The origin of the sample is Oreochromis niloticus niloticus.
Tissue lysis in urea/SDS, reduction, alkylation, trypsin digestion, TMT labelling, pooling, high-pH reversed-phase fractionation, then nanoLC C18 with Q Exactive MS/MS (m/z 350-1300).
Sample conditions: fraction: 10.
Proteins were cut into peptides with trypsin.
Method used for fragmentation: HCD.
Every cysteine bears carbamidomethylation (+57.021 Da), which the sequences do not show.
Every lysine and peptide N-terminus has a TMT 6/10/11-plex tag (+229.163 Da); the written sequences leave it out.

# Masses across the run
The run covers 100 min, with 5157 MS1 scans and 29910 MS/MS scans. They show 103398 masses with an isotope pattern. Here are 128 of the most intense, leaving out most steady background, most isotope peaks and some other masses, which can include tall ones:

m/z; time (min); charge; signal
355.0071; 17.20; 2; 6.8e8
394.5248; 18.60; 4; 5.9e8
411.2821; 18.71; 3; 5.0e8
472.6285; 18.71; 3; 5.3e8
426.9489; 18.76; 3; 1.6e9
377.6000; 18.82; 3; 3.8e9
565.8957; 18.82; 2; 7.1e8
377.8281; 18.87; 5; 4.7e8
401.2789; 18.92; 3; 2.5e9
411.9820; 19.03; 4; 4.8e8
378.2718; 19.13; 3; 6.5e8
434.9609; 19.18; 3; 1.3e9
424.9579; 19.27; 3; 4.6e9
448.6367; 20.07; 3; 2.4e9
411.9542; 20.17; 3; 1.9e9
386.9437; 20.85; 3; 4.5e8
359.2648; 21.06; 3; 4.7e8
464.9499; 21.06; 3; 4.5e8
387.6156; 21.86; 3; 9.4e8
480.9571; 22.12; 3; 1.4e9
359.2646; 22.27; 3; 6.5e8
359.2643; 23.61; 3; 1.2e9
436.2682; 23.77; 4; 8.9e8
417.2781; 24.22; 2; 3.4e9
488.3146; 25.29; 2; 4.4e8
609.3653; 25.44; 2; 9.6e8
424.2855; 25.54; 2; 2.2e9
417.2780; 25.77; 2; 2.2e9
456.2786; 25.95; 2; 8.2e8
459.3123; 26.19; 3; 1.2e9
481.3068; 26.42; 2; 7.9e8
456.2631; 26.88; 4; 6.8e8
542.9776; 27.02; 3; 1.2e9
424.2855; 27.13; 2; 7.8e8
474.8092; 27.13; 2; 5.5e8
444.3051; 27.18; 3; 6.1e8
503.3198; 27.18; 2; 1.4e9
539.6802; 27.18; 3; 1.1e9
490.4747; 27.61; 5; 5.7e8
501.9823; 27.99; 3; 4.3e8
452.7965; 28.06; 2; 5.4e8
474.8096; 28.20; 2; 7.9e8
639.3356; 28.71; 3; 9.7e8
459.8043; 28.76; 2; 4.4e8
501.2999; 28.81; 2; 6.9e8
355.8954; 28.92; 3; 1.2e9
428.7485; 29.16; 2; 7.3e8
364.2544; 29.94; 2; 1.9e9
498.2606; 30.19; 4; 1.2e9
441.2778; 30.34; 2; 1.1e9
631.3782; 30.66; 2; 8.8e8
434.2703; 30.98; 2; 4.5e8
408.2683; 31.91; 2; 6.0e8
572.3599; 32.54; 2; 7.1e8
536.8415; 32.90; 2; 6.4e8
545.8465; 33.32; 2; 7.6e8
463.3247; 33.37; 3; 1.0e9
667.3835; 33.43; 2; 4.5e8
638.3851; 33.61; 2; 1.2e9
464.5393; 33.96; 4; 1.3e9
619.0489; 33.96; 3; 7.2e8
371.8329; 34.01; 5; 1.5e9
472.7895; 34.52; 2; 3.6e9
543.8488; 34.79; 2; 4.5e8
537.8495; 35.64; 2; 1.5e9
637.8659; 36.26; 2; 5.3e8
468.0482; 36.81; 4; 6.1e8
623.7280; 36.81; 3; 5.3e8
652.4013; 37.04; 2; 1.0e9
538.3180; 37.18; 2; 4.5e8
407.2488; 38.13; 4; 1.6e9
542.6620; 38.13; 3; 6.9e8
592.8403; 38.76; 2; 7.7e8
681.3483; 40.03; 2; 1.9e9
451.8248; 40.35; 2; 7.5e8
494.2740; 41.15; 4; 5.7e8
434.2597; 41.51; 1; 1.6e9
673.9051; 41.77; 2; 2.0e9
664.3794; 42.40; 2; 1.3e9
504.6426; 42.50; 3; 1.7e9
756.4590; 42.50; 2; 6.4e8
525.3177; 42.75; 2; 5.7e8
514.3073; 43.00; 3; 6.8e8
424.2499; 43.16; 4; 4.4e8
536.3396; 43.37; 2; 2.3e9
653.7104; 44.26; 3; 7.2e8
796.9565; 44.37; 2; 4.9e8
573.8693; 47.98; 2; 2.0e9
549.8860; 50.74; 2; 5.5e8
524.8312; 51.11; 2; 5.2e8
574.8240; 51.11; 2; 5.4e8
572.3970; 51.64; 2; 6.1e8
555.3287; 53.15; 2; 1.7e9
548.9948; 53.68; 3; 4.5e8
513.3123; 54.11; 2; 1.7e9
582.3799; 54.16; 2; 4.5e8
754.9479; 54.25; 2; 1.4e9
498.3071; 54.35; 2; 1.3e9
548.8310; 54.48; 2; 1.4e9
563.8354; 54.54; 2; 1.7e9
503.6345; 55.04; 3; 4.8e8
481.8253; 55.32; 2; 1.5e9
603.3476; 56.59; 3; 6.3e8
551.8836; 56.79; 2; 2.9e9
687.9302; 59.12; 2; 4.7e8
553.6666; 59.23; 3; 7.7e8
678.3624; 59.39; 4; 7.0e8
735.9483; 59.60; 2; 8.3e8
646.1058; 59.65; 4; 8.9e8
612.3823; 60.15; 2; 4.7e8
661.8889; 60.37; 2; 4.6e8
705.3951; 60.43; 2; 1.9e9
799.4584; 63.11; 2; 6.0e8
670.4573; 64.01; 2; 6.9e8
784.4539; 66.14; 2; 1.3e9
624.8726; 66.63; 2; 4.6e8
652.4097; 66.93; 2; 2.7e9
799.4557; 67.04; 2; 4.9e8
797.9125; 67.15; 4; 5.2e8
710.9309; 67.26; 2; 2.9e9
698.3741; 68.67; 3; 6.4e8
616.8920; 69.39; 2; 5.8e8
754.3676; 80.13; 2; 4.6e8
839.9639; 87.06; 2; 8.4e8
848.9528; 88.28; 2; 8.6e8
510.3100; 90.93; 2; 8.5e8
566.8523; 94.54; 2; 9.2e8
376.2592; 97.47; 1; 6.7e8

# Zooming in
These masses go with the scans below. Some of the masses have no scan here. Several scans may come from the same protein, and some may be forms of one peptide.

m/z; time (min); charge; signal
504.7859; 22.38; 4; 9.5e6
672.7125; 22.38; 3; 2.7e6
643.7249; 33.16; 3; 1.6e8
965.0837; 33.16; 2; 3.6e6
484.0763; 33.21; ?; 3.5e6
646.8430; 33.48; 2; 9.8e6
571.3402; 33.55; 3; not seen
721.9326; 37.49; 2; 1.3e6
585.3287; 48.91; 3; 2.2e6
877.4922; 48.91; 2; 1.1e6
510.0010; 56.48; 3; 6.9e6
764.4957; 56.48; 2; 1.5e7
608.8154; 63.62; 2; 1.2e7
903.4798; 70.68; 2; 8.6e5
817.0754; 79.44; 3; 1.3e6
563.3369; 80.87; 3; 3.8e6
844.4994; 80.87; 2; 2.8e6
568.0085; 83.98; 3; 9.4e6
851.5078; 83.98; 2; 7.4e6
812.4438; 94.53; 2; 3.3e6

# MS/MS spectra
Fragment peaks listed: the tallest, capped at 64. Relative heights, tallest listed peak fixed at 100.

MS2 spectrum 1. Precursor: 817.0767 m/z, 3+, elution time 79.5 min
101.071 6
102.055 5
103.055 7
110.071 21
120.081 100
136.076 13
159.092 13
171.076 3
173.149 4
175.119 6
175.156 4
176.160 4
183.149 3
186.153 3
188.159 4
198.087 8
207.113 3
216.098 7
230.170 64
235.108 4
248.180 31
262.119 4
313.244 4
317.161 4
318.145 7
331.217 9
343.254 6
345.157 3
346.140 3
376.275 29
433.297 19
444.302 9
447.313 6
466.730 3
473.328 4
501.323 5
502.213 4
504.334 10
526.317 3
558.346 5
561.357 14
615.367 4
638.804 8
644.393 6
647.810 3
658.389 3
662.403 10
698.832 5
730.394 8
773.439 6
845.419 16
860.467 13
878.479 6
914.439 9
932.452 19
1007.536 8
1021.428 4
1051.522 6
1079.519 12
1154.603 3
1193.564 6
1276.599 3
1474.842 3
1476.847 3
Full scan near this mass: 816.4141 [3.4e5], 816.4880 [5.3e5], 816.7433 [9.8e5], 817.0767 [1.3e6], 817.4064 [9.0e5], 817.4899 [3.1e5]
Plausible peptides: no reliable match

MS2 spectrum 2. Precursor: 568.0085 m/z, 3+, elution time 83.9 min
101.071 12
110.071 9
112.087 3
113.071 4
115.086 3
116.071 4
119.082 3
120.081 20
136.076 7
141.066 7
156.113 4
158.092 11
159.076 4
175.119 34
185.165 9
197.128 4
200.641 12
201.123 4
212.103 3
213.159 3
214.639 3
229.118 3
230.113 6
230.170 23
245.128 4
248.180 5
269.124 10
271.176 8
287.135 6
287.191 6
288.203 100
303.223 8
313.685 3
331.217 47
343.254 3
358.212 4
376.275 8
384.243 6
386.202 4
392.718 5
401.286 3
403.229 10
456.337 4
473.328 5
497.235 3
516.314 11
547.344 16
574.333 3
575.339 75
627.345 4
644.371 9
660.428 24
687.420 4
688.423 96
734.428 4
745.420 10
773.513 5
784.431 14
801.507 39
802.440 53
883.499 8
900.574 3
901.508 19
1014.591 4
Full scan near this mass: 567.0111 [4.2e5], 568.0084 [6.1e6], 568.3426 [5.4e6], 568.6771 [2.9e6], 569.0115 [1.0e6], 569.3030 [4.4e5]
Plausible peptides:
  TPFLLVGTQIDLR, 0.99
Protein: a variant or close relative of Cell division control protein 42 homolog (cdc42l, A0A669E8T3)
Fragment matches:
* 175.12 = y1+
* 288.20 = y2+
* 403.23 = y3+
* 516.31 = y4+
* 644.37 = y5+
* 745.42 = y6+
* 802.44 = y7+
* 901.51 = y8+
* 1014.59 = y9+
* 331.22 = b1+
* 575.34 = b3+
* 688.42 = b4+
* 801.51 = b5+
* 900.57 = b6+
* 158.09 = y1-NH3+
* 271.18 = y2-NH3+
* 386.20 = y3-NH3+
* 627.35 = y5-NH3+
* 313.69 = y5-H2O++
* 784.43 = y7-H2O+
* 392.72 = y7-H2O++
* 883.50 = y8-H2O+
* 303.22 = a1+
* 547.34 = a3+
* 660.43 = a4+
* 773.51 = a5+
* 141.07 = int GT-H2O
* 159.08 = int GT
* 185.17 = int LV-CO
* 201.12 = int ID-CO
* 212.10 = int TQ-H2O
* 213.16 = int LV
* 229.12 = int ID
* 230.11 = int TQ
* 245.13 = int PF
* 269.12 = int GTQ-H2O
* 287.14 = int GTQ
* 358.21 = int PFL
* 101.07 = immonium Q
* 112.09 = immonium R-NH3
* 120.08 = immonium F
* 230.17 = intact tag

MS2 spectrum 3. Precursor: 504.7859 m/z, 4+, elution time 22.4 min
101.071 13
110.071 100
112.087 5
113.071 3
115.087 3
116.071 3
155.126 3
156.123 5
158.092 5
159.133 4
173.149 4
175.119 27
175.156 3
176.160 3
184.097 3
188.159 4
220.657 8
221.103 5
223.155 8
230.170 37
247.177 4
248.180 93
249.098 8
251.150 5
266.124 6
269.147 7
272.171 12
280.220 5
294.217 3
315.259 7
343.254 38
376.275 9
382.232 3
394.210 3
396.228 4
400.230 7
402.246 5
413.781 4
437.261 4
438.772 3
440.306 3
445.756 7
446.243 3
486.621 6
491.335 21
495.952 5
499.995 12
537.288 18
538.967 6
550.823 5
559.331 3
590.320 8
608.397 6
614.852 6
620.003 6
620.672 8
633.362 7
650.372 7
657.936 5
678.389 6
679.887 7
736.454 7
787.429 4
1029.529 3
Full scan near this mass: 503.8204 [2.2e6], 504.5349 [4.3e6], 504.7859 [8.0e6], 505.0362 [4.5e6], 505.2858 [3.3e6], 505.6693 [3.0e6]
Plausible peptides:
  LPPAQHINQHIHQPR picked at isotope +1, 0.99
Protein: Death-associated protein (DAP, A0A669BV04)
Fragment matches:
* 175.12 = y1+
* 272.17 = y2+
* 400.23 = y3+
* 537.29 = y4+
* 269.15 = y4++
* 650.37 = y5+
* 787.43 = y6+
* 1029.53 = y8+
* 343.25 = b1+
* 440.31 = b2+
* 608.40 = b4+
* 736.45 = b5+
* 437.26 = b6++
* 550.82 = b8++
* 614.85 = b9++
* 158.09 = y1-NH3+
* 315.26 = a1+
* 223.16 = int HI-CO
* 251.15 = int HI
* 266.12 = int QH
* 394.21 = int PPAQ
* 101.07 = immonium Q
* 110.07 = immonium H
* 112.09 = immonium R-NH3
* 230.17 = intact tag

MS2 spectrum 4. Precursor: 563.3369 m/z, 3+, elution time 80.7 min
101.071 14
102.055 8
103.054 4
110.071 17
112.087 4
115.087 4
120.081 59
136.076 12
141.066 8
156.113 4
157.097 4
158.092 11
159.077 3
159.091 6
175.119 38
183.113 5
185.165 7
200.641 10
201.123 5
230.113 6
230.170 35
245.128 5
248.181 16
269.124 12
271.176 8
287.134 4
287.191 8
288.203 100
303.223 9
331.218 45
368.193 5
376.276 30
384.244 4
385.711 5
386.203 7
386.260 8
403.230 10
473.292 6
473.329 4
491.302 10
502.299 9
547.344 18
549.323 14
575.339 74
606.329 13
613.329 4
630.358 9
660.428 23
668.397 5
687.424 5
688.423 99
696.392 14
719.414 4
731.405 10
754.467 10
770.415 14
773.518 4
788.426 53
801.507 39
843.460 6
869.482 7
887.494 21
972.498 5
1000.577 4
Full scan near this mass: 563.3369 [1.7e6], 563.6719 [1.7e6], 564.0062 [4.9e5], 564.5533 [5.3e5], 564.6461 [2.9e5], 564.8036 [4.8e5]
Plausible peptides:
  TPFLLVGTQVDLR, 0.99
Protein: Cell division control protein 42 homolog (cdc42l, A0A669E8T3)
Fragment matches:
* 175.12 = y1+
* 288.20 = y2+
* 403.23 = y3+
* 502.30 = y4+
* 630.36 = y5+
* 731.41 = y6+
* 788.43 = y7+
* 887.49 = y8+
* 1000.58 = y9+
* 331.22 = b1+
* 575.34 = b3+
* 688.42 = b4+
* 801.51 = b5+
* 158.09 = y1-NH3+
* 271.18 = y2-NH3+
* 386.20 = y3-NH3+
* 613.33 = y5-NH3+
* 770.42 = y7-H2O+
* 385.71 = y7-H2O++
* 869.48 = y8-H2O+
* 303.22 = a1+
* 547.34 = a3+
* 660.43 = a4+
* 773.52 = a5+
* 141.07 = int GT-H2O
* 157.10 = int VG
* 159.08 = int GT
* 230.11 = int TQ
* 245.13 = int PF
* 269.12 = int GTQ-H2O
* 287.13 = int GTQ
* 101.07 = immonium Q
* 112.09 = immonium R-NH3
* 120.08 = immonium F
* 230.17 = intact tag

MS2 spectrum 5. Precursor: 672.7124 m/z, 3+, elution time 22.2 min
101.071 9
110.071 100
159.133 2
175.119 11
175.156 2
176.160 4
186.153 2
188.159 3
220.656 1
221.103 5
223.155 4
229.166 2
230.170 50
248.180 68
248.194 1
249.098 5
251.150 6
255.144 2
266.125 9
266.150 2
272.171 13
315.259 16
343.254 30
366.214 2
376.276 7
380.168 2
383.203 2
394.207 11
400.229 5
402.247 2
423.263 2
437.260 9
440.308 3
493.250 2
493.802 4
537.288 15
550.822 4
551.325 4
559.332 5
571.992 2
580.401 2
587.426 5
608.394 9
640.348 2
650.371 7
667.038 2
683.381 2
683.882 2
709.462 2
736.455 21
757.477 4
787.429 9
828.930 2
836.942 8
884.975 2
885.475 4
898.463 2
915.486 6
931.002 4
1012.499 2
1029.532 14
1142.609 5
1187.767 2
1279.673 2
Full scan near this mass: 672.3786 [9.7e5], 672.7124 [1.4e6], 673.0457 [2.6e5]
Plausible peptides:
  LPPAQHINQHIHQPR picked at isotope +1, 0.99
Protein: Death-associated protein (DAP, A0A669BV04)
Fragment matches:
* 175.12 = y1+
* 272.17 = y2+
* 400.23 = y3+
* 537.29 = y4+
* 650.37 = y5+
* 787.43 = y6+
* 915.49 = y7+
* 1029.53 = y8+
* 1142.61 = y9+
* 1279.67 = y10+
* 836.94 = y14++
* 343.25 = b1+
* 440.31 = b2+
* 608.39 = b4+
* 736.46 = b5+
* 437.26 = b6++
* 493.80 = b7++
* 550.82 = b8++
* 683.38 = b10++
* 255.14 = y2-NH3+
* 383.20 = y3-NH3+
* 898.46 = y7-NH3+
* 1012.50 = y8-NH3+
* 315.26 = a1+
* 580.40 = a4+
* 223.16 = int HI-CO
* 251.15 = int HI
* 266.13 = int QH
* 266.15 = int PPA
* 380.17 = int NQH
* 394.21 = int PPAQ
* 493.25 = int QHIN
* 101.07 = immonium Q
* 110.07 = immonium H
* 230.17 = intact tag
* 551.33 = b8++ M+1
* 683.88 = b10++ M+1

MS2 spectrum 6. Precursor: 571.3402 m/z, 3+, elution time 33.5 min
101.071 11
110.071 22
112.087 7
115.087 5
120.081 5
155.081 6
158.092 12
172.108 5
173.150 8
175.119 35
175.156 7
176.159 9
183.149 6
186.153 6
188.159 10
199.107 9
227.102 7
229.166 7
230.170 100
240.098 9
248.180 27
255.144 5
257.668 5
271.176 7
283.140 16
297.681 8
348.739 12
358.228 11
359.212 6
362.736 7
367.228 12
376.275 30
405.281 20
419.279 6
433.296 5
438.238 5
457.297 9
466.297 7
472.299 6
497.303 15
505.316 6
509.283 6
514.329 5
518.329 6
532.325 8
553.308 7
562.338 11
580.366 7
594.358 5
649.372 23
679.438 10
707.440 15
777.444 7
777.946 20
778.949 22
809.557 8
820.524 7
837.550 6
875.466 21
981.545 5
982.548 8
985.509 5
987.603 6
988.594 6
Plausible peptides:
  QRPLLPESGEK, 0.99
Protein: Cell division control protein 42 homolog (cdc42l, A0A669E8T3)
Fragment matches:
* 376.28 = y1+
* 505.32 = y2+
* 562.34 = y3+
* 649.37 = y4+
* 875.47 = y6+
* 438.24 = y6++
* 358.23 = b1+
* 514.33 = b2+
* 257.67 = b2++
* 362.74 = b4++
* 837.55 = b5+
* 419.28 = b5++
* 532.33 = b7++
* 497.30 = b2-NH3+
* 594.36 = b3-NH3+
* 297.68 = b3-NH3++
* 707.44 = b4-NH3+
* 820.52 = b5-NH3+
* 809.56 = a5+
* 101.07 = immonium Q
* 112.09 = immonium R-NH3
* 230.17 = intact tag

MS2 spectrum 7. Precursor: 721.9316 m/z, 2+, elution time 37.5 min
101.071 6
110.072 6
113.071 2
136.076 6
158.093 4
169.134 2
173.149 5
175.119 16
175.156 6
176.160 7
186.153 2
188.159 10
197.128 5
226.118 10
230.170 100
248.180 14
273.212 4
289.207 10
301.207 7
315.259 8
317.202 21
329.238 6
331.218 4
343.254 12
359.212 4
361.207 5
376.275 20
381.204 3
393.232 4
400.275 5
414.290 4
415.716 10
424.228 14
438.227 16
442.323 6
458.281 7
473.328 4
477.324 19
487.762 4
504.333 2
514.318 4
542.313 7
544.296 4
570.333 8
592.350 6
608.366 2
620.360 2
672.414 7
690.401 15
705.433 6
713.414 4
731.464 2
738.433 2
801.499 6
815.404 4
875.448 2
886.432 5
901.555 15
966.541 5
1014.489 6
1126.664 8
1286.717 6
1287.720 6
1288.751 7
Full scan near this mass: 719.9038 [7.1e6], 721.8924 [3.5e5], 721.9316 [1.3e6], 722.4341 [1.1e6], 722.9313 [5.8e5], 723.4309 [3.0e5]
Plausible peptides:
  SPQPVIDTK, 0.90
Protein: Fibrillar collagen NC1 domain-containing protein (col5a1, A0A669BR74)
Fragment matches:
* 376.28 = y1+
* 477.32 = y2+
* 592.35 = y3+
* 705.43 = y4+
* 901.56 = y6+
* 1126.66 = y8+
* 317.20 = b1+
* 542.31 = b3+
* 738.43 = b5+
* 966.54 = b7+
* 289.21 = a1+
* 514.32 = a3+
* 713.41 = precursor-NH3++
* 101.07 = immonium Q
* 230.17 = intact tag

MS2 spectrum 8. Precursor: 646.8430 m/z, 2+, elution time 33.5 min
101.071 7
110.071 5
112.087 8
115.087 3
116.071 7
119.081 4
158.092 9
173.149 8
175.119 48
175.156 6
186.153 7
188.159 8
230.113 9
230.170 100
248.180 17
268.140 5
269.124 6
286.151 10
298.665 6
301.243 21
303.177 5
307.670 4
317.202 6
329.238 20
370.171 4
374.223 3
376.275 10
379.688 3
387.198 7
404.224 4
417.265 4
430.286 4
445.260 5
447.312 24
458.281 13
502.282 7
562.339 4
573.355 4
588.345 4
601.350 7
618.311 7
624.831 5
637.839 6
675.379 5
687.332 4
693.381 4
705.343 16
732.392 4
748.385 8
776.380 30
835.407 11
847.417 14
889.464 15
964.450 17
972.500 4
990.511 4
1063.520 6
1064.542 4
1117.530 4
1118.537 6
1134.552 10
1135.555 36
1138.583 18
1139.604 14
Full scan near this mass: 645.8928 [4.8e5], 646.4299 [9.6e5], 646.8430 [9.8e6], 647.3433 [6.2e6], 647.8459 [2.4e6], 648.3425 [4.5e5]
Plausible peptides:
  VECSALTQR, 0.99
Protein: Cell division control protein 42 homolog (cdc42l, A0A669E8T3)
Fragment matches:
* 175.12 = y1+
* 303.18 = y2+
* 404.22 = y3+
* 588.35 = y5+
* 675.38 = y6+
* 835.41 = y7+
* 964.45 = y8+
* 329.24 = b1+
* 458.28 = b2+
* 618.31 = b3+
* 705.34 = b4+
* 776.38 = b5+
* 889.46 = b6+
* 990.51 = b7+
* 158.09 = y1-NH3+
* 286.15 = y2-NH3+
* 387.20 = y3-NH3+
* 687.33 = b4-H2O+
* 972.50 = b7-H2O+
* 301.24 = a1+
* 430.29 = a2+
* 748.39 = a5+
* 637.84 = precursor-H2O++
* 101.07 = immonium Q
* 112.09 = immonium R-NH3
* 230.17 = intact tag

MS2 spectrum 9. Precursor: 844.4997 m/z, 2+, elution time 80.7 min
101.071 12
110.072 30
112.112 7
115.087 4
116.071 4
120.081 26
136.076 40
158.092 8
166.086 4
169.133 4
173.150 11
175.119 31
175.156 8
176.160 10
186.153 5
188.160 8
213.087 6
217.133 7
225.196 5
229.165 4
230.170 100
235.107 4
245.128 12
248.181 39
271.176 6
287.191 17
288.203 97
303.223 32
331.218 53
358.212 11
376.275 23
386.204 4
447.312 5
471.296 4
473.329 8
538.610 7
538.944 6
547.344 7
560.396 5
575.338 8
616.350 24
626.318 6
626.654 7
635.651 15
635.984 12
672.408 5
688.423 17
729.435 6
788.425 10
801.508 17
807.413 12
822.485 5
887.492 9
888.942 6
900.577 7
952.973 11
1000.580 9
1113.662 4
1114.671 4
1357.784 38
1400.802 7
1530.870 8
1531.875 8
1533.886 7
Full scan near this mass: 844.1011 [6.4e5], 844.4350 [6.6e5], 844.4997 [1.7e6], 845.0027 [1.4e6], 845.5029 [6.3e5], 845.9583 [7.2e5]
Same neutral mass as scan 4, at another charge and at about the same time. Shared peaks include scan 4's b3+, b4+, b5+, y1+, y2+, y7+, y8+ and y9+.
Plausible peptides:
  TPFLLVGTQVDLR, 0.99
Protein: Cell division control protein 42 homolog (cdc42l, A0A669E8T3)
Fragment matches:
* 175.12 = y1+
* 288.20 = y2+
* 788.43 = y7+
* 887.49 = y8+
* 1000.58 = y9+
* 1113.66 = y10+
* 1357.78 = y12+
* 331.22 = b1+
* 575.34 = b3+
* 688.42 = b4+
* 801.51 = b5+
* 900.58 = b6+
* 1400.80 = b11+
* 158.09 = y1-NH3+
* 271.18 = y2-NH3+
* 386.20 = y3-NH3+
* 303.22 = a1+
* 547.34 = a3+
* 217.13 = int PF-CO
* 245.13 = int PF
* 358.21 = int PFL
* 471.30 = int PFLL
* 101.07 = immonium Q
* 120.08 = immonium F
* 230.17 = intact tag
* 1114.67 = y10+ M+1

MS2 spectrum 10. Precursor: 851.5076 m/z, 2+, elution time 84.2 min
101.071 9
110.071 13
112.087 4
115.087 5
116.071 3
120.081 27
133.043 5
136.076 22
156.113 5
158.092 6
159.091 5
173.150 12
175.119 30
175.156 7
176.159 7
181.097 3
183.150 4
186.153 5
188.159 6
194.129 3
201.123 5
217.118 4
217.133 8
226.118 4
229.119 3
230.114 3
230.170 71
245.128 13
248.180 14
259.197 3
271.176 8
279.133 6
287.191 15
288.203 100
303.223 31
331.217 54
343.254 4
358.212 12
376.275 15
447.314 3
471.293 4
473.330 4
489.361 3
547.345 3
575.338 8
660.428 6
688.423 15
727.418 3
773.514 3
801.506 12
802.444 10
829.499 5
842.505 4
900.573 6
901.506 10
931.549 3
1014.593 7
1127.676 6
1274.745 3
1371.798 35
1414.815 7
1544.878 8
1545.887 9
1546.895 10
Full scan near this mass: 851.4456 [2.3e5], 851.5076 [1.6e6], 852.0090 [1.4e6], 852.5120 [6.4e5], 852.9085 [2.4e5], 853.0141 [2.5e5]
Same neutral mass as scan 2, at another charge and at about the same time. The peaks in common include scan 2's b4+, b5+, b6+, y1+, y2+, y7+, y8+ and y9+.
Plausible peptides:
  TPFLLVGTQIDLR, 0.99
Protein: a variant or close relative of Cell division control protein 42 homolog (cdc42l, A0A669E8T3)
Fragment matches:
* 175.12 = y1+
* 288.20 = y2+
* 802.44 = y7+
* 901.51 = y8+
* 1014.59 = y9+
* 1127.68 = y10+
* 1274.75 = y11+
* 1371.80 = y12+
* 331.22 = b1+
* 575.34 = b3+
* 688.42 = b4+
* 801.51 = b5+
* 900.57 = b6+
* 1414.82 = b11+
* 158.09 = y1-NH3+
* 271.18 = y2-NH3+
* 303.22 = a1+
* 547.35 = a3+
* 660.43 = a4+
* 773.51 = a5+
* 842.51 = precursor-H2O++
* 201.12 = int ID-CO
* 217.13 = int PF-CO
* 229.12 = int ID
* 230.11 = int TQ
* 245.13 = int PF
* 358.21 = int PFL
* 471.29 = int PFLL
* 101.07 = immonium Q
* 112.09 = immonium R-NH3
* 120.08 = immonium F
* 230.17 = intact tag

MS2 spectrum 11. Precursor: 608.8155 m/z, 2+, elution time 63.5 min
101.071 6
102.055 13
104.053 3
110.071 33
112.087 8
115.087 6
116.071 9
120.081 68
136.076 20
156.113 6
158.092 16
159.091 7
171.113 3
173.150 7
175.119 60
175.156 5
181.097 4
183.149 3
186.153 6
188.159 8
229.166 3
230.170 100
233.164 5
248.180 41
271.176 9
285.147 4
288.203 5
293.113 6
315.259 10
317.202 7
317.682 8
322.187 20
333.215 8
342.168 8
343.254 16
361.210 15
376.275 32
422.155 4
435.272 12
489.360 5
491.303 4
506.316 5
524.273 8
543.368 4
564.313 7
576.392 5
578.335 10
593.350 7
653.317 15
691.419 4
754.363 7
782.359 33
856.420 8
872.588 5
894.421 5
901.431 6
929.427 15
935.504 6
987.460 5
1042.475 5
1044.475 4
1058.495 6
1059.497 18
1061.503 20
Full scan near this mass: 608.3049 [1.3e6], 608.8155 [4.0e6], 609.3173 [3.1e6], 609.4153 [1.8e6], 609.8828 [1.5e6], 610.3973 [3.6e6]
Plausible peptides:
  MYEEFLR, 0.99
Protein: cAMP-dependent protein kinase type I-alpha regulatory subunit (PRKAR1A, A0A669CJ10)
Fragment matches:
* 175.12 = y1+
* 288.20 = y2+
* 435.27 = y3+
* 564.31 = y4+
* 856.42 = y6+
* 361.21 = b1+
* 524.27 = b2+
* 653.32 = b3+
* 782.36 = b4+
* 929.43 = b5+
* 158.09 = y1-NH3+
* 271.18 = y2-NH3+
* 333.22 = a1+
* 754.36 = a4+
* 901.43 = a5+
* 422.16 = int YEE
* 102.06 = immonium E
* 104.05 = immonium M
* 112.09 = immonium R-NH3
* 120.08 = immonium F
* 136.08 = immonium Y
* 230.17 = intact tag

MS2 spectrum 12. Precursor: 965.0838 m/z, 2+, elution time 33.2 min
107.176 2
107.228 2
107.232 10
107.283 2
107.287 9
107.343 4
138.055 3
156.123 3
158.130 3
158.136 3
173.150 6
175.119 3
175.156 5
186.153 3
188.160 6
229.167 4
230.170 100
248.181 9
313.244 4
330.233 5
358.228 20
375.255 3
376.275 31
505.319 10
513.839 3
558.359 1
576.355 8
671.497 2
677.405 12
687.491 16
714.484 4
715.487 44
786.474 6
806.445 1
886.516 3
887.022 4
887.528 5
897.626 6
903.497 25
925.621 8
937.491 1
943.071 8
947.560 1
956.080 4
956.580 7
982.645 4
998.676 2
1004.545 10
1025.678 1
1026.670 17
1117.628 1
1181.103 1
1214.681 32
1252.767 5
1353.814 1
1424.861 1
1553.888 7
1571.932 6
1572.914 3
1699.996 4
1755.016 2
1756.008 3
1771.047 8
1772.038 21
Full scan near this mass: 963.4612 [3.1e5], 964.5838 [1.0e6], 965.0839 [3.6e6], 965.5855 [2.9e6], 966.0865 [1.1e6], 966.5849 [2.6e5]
Plausible peptides:
  QKPITPETAEK, 0.99
Protein: a variant or close relative of Cell division control protein 42 homolog (cdc42l, A0A669E8T3)
Fragment matches:
* 376.28 = y1+
* 505.32 = y2+
* 576.36 = y3+
* 677.41 = y4+
* 806.45 = y5+
* 903.50 = y6+
* 1004.55 = y7+
* 1117.63 = y8+
* 1214.68 = y9+
* 1571.93 = y10+
* 786.47 = y10++
* 358.23 = b1+
* 715.49 = b2+
* 925.62 = b4+
* 1026.67 = b5+
* 513.84 = b5++
* 1252.77 = b7+
* 1353.81 = b8+
* 1424.86 = b9+
* 1553.89 = b10+
* 330.23 = a1+
* 687.49 = a2+
* 897.63 = a4+
* 998.68 = a5+
* 956.08 = precursor-H2O++
* 230.17 = intact tag
* 956.58 = precursor-H2O++ M+1

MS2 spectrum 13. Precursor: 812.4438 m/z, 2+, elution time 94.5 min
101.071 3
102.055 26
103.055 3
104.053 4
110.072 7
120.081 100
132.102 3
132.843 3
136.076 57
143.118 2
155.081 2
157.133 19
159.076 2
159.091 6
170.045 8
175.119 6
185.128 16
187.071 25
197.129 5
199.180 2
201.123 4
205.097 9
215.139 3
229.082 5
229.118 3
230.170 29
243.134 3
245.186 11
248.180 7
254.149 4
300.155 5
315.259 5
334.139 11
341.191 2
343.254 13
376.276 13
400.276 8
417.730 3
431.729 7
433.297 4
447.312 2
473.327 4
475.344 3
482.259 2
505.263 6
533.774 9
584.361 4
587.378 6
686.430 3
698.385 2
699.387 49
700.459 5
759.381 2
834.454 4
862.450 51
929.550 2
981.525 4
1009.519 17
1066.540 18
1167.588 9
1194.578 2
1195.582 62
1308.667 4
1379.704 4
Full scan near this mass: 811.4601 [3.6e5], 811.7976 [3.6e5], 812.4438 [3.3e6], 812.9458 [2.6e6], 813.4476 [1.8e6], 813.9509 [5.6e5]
Plausible peptides:
  LGPSDYFGEIALL, 0.99
Protein: cAMP-dependent protein kinase type I-alpha regulatory subunit (PRKAR1A, A0A669CJ10)
Fragment matches:
* 132.10 = y1+
* 245.19 = y2+
* 343.25 = b1+
* 400.28 = b2+
* 584.36 = b4+
* 699.39 = b5+
* 862.45 = b6+
* 1009.52 = b7+
* 1066.54 = b8+
* 1195.58 = b9+
* 1308.67 = b10+
* 1379.70 = b11+
* 315.26 = a1+
* 834.45 = a6+
* 981.53 = a7+
* 1167.59 = a9+
* 155.08 = int GP
* 157.13 = int IA-CO
* 159.08 = int GE-CO
* 185.13 = int IA
* 187.07 = int GE
* 205.10 = int FG
* 215.14 = int EI-CO
* 243.13 = int EI
* 300.16 = int GEI
* 334.14 = int FGE
* 102.06 = immonium E
* 120.08 = immonium F
* 136.08 = immonium Y
* 230.17 = intact tag

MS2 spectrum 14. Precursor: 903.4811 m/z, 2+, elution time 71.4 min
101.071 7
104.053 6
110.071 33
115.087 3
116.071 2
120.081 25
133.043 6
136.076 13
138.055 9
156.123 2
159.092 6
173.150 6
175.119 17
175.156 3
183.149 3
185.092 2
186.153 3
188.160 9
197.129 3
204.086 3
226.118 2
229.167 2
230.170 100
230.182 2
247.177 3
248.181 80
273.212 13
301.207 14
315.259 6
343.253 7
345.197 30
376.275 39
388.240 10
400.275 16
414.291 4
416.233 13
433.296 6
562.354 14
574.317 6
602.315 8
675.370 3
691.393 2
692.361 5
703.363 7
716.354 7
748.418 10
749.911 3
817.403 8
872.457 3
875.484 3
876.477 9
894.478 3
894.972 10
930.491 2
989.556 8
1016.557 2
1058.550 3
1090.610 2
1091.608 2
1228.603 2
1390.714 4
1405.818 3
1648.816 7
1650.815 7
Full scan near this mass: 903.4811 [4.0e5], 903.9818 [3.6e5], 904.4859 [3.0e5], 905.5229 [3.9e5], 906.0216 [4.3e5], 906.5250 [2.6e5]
Plausible peptides:
  DAWNTIQGEWK, 0.99
Protein: Tetraspanin 9b (TSPAN9, A0A669ES72)
Fragment matches:
* 376.28 = y1+
* 562.35 = y2+
* 691.39 = y3+
* 748.42 = y4+
* 876.48 = y5+
* 989.56 = y6+
* 1090.61 = y7+
* 1390.71 = y9+
* 345.20 = b1+
* 416.23 = b2+
* 602.32 = b3+
* 716.35 = b4+
* 817.40 = b5+
* 930.49 = b6+
* 1058.55 = b7+
* 388.24 = a2+
* 574.32 = a3+
* 894.48 = precursor-H2O++
* 894.97 = precursor-NH3++
* 101.07 = immonium Q
* 159.09 = immonium W
* 230.17 = intact tag
* 1091.61 = y7+ M+1

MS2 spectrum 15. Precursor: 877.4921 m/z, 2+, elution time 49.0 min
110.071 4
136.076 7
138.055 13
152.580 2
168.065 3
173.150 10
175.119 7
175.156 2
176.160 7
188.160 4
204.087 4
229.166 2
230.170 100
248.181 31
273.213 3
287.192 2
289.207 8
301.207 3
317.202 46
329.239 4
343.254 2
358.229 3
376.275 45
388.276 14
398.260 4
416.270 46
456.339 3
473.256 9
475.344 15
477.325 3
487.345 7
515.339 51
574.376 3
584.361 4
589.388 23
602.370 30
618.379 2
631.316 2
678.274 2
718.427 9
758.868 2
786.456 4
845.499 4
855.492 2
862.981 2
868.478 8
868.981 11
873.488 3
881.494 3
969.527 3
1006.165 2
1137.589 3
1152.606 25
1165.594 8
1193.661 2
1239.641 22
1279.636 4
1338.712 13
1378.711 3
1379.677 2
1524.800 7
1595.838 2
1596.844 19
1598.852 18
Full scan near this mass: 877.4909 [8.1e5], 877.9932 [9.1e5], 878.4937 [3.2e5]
Plausible peptides:
  SVVSPSSYENVK, 0.99
Protein: Cell division control protein 42 homolog (cdc42l, A0A669E8T3)
Fragment matches:
* 376.28 = y1+
* 475.34 = y2+
* 589.39 = y3+
* 718.43 = y4+
* 881.49 = y5+
* 1152.61 = y8+
* 1239.64 = y9+
* 1338.71 = y10+
* 317.20 = b1+
* 416.27 = b2+
* 515.34 = b3+
* 602.37 = b4+
* 786.46 = b6+
* 873.49 = b7+
* 1165.59 = b9+
* 1279.64 = b10+
* 1378.71 = b11+
* 398.26 = b2-H2O+
* 584.36 = b4-H2O+
* 289.21 = a1+
* 388.28 = a2+
* 487.35 = a3+
* 574.38 = a4+
* 868.48 = precursor-H2O++
* 868.98 = precursor-NH3++
* 678.27 = int PSSYEN
* 136.08 = immonium Y
* 230.17 = intact tag

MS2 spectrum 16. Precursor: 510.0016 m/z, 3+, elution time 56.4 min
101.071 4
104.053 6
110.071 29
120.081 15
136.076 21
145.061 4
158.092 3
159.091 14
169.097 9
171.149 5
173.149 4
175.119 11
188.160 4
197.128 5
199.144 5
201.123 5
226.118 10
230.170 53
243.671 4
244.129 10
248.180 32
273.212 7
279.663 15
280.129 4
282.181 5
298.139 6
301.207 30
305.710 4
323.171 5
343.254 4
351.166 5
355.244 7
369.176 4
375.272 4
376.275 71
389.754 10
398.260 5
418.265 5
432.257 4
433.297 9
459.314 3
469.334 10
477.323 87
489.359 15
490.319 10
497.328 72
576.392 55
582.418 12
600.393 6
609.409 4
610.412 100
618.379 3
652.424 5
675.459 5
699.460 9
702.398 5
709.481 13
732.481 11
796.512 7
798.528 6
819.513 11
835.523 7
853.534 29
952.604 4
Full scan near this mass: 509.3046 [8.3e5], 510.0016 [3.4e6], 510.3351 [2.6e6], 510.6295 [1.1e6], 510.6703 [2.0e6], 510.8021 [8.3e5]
Plausible peptides:
  APVIVSGVVTK, 0.99
Protein: Death-associated protein (DAP, A0A669BV04)
Fragment matches:
* 376.28 = y1+
* 477.32 = y2+
* 576.39 = y3+
* 675.46 = y4+
* 732.48 = y5+
* 819.51 = y6+
* 301.21 = b1+
* 398.26 = b2+
* 497.33 = b3+
* 610.41 = b4+
* 709.48 = b5+
* 796.51 = b6+
* 853.53 = b7+
* 952.60 = b8+
* 459.31 = y2-H2O+
* 835.52 = b7-H2O+
* 273.21 = a1+
* 469.33 = a3+
* 582.42 = a4+
* 145.06 = int SG
* 171.15 = int VV-CO
* 197.13 = int PV
* 199.14 = int VV
* 201.12 = int VT
* 226.12 = int VSG-H2O
* 244.13 = int VSG
* 230.17 = intact tag

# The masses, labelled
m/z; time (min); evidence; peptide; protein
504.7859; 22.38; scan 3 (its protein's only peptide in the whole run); LPPAQHINQHIHQPR picked at isotope +1; DAP (rests on one peptide)
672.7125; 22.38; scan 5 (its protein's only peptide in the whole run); LPPAQHINQHIHQPR picked at isotope +1; DAP (rests on one peptide)
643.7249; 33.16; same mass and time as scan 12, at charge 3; QKPITPETAEK; a variant or close relative of cdc42l
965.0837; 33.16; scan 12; QKPITPETAEK; a variant or close relative of cdc42l
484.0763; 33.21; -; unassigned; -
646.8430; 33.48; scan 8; VECSALTQR; cdc42l
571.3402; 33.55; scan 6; QRPLLPESGEK; cdc42l
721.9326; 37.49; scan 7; SPQPVIDTK; col5a1
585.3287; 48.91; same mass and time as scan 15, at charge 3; SVVSPSSYENVK; cdc42l
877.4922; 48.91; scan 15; SVVSPSSYENVK; cdc42l
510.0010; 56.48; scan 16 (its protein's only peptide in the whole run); APVIVSGVVTK; DAP (rests on one peptide)
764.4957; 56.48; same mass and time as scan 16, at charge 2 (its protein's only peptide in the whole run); APVIVSGVVTK; DAP (rests on one peptide)
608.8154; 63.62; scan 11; MYEEFLR; PRKAR1A
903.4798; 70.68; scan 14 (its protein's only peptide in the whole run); DAWNTIQGEWK; TSPAN9 (rests on one peptide)
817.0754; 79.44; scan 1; unassigned; -
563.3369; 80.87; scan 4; TPFLLVGTQVDLR; cdc42l
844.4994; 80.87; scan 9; TPFLLVGTQVDLR; cdc42l
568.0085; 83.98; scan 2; TPFLLVGTQIDLR; a variant or close relative of cdc42l
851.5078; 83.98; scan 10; TPFLLVGTQIDLR; a variant or close relative of cdc42l
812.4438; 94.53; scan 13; LGPSDYFGEIALL; PRKAR1A

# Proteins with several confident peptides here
- Scans 2, 4, 6, 8, 9, 10, 12 and 15: 6 peptides of Cell division control protein 42 homolog (cdc42l, A0A669E8T3) or of its close relatives.
- Scans 3, 5 and 16: 2 peptides of Death-associated protein (DAP, A0A669BV04). These scans cover residues 55-65 and 89-103 of its 104 residues.
- Scans 11 and 13: 2 peptides of cAMP-dependent protein kinase type I-alpha regulatory subunit (PRKAR1A, A0A669CJ10). These scans cover residues 244-250 and 317-329 of its 491 residues.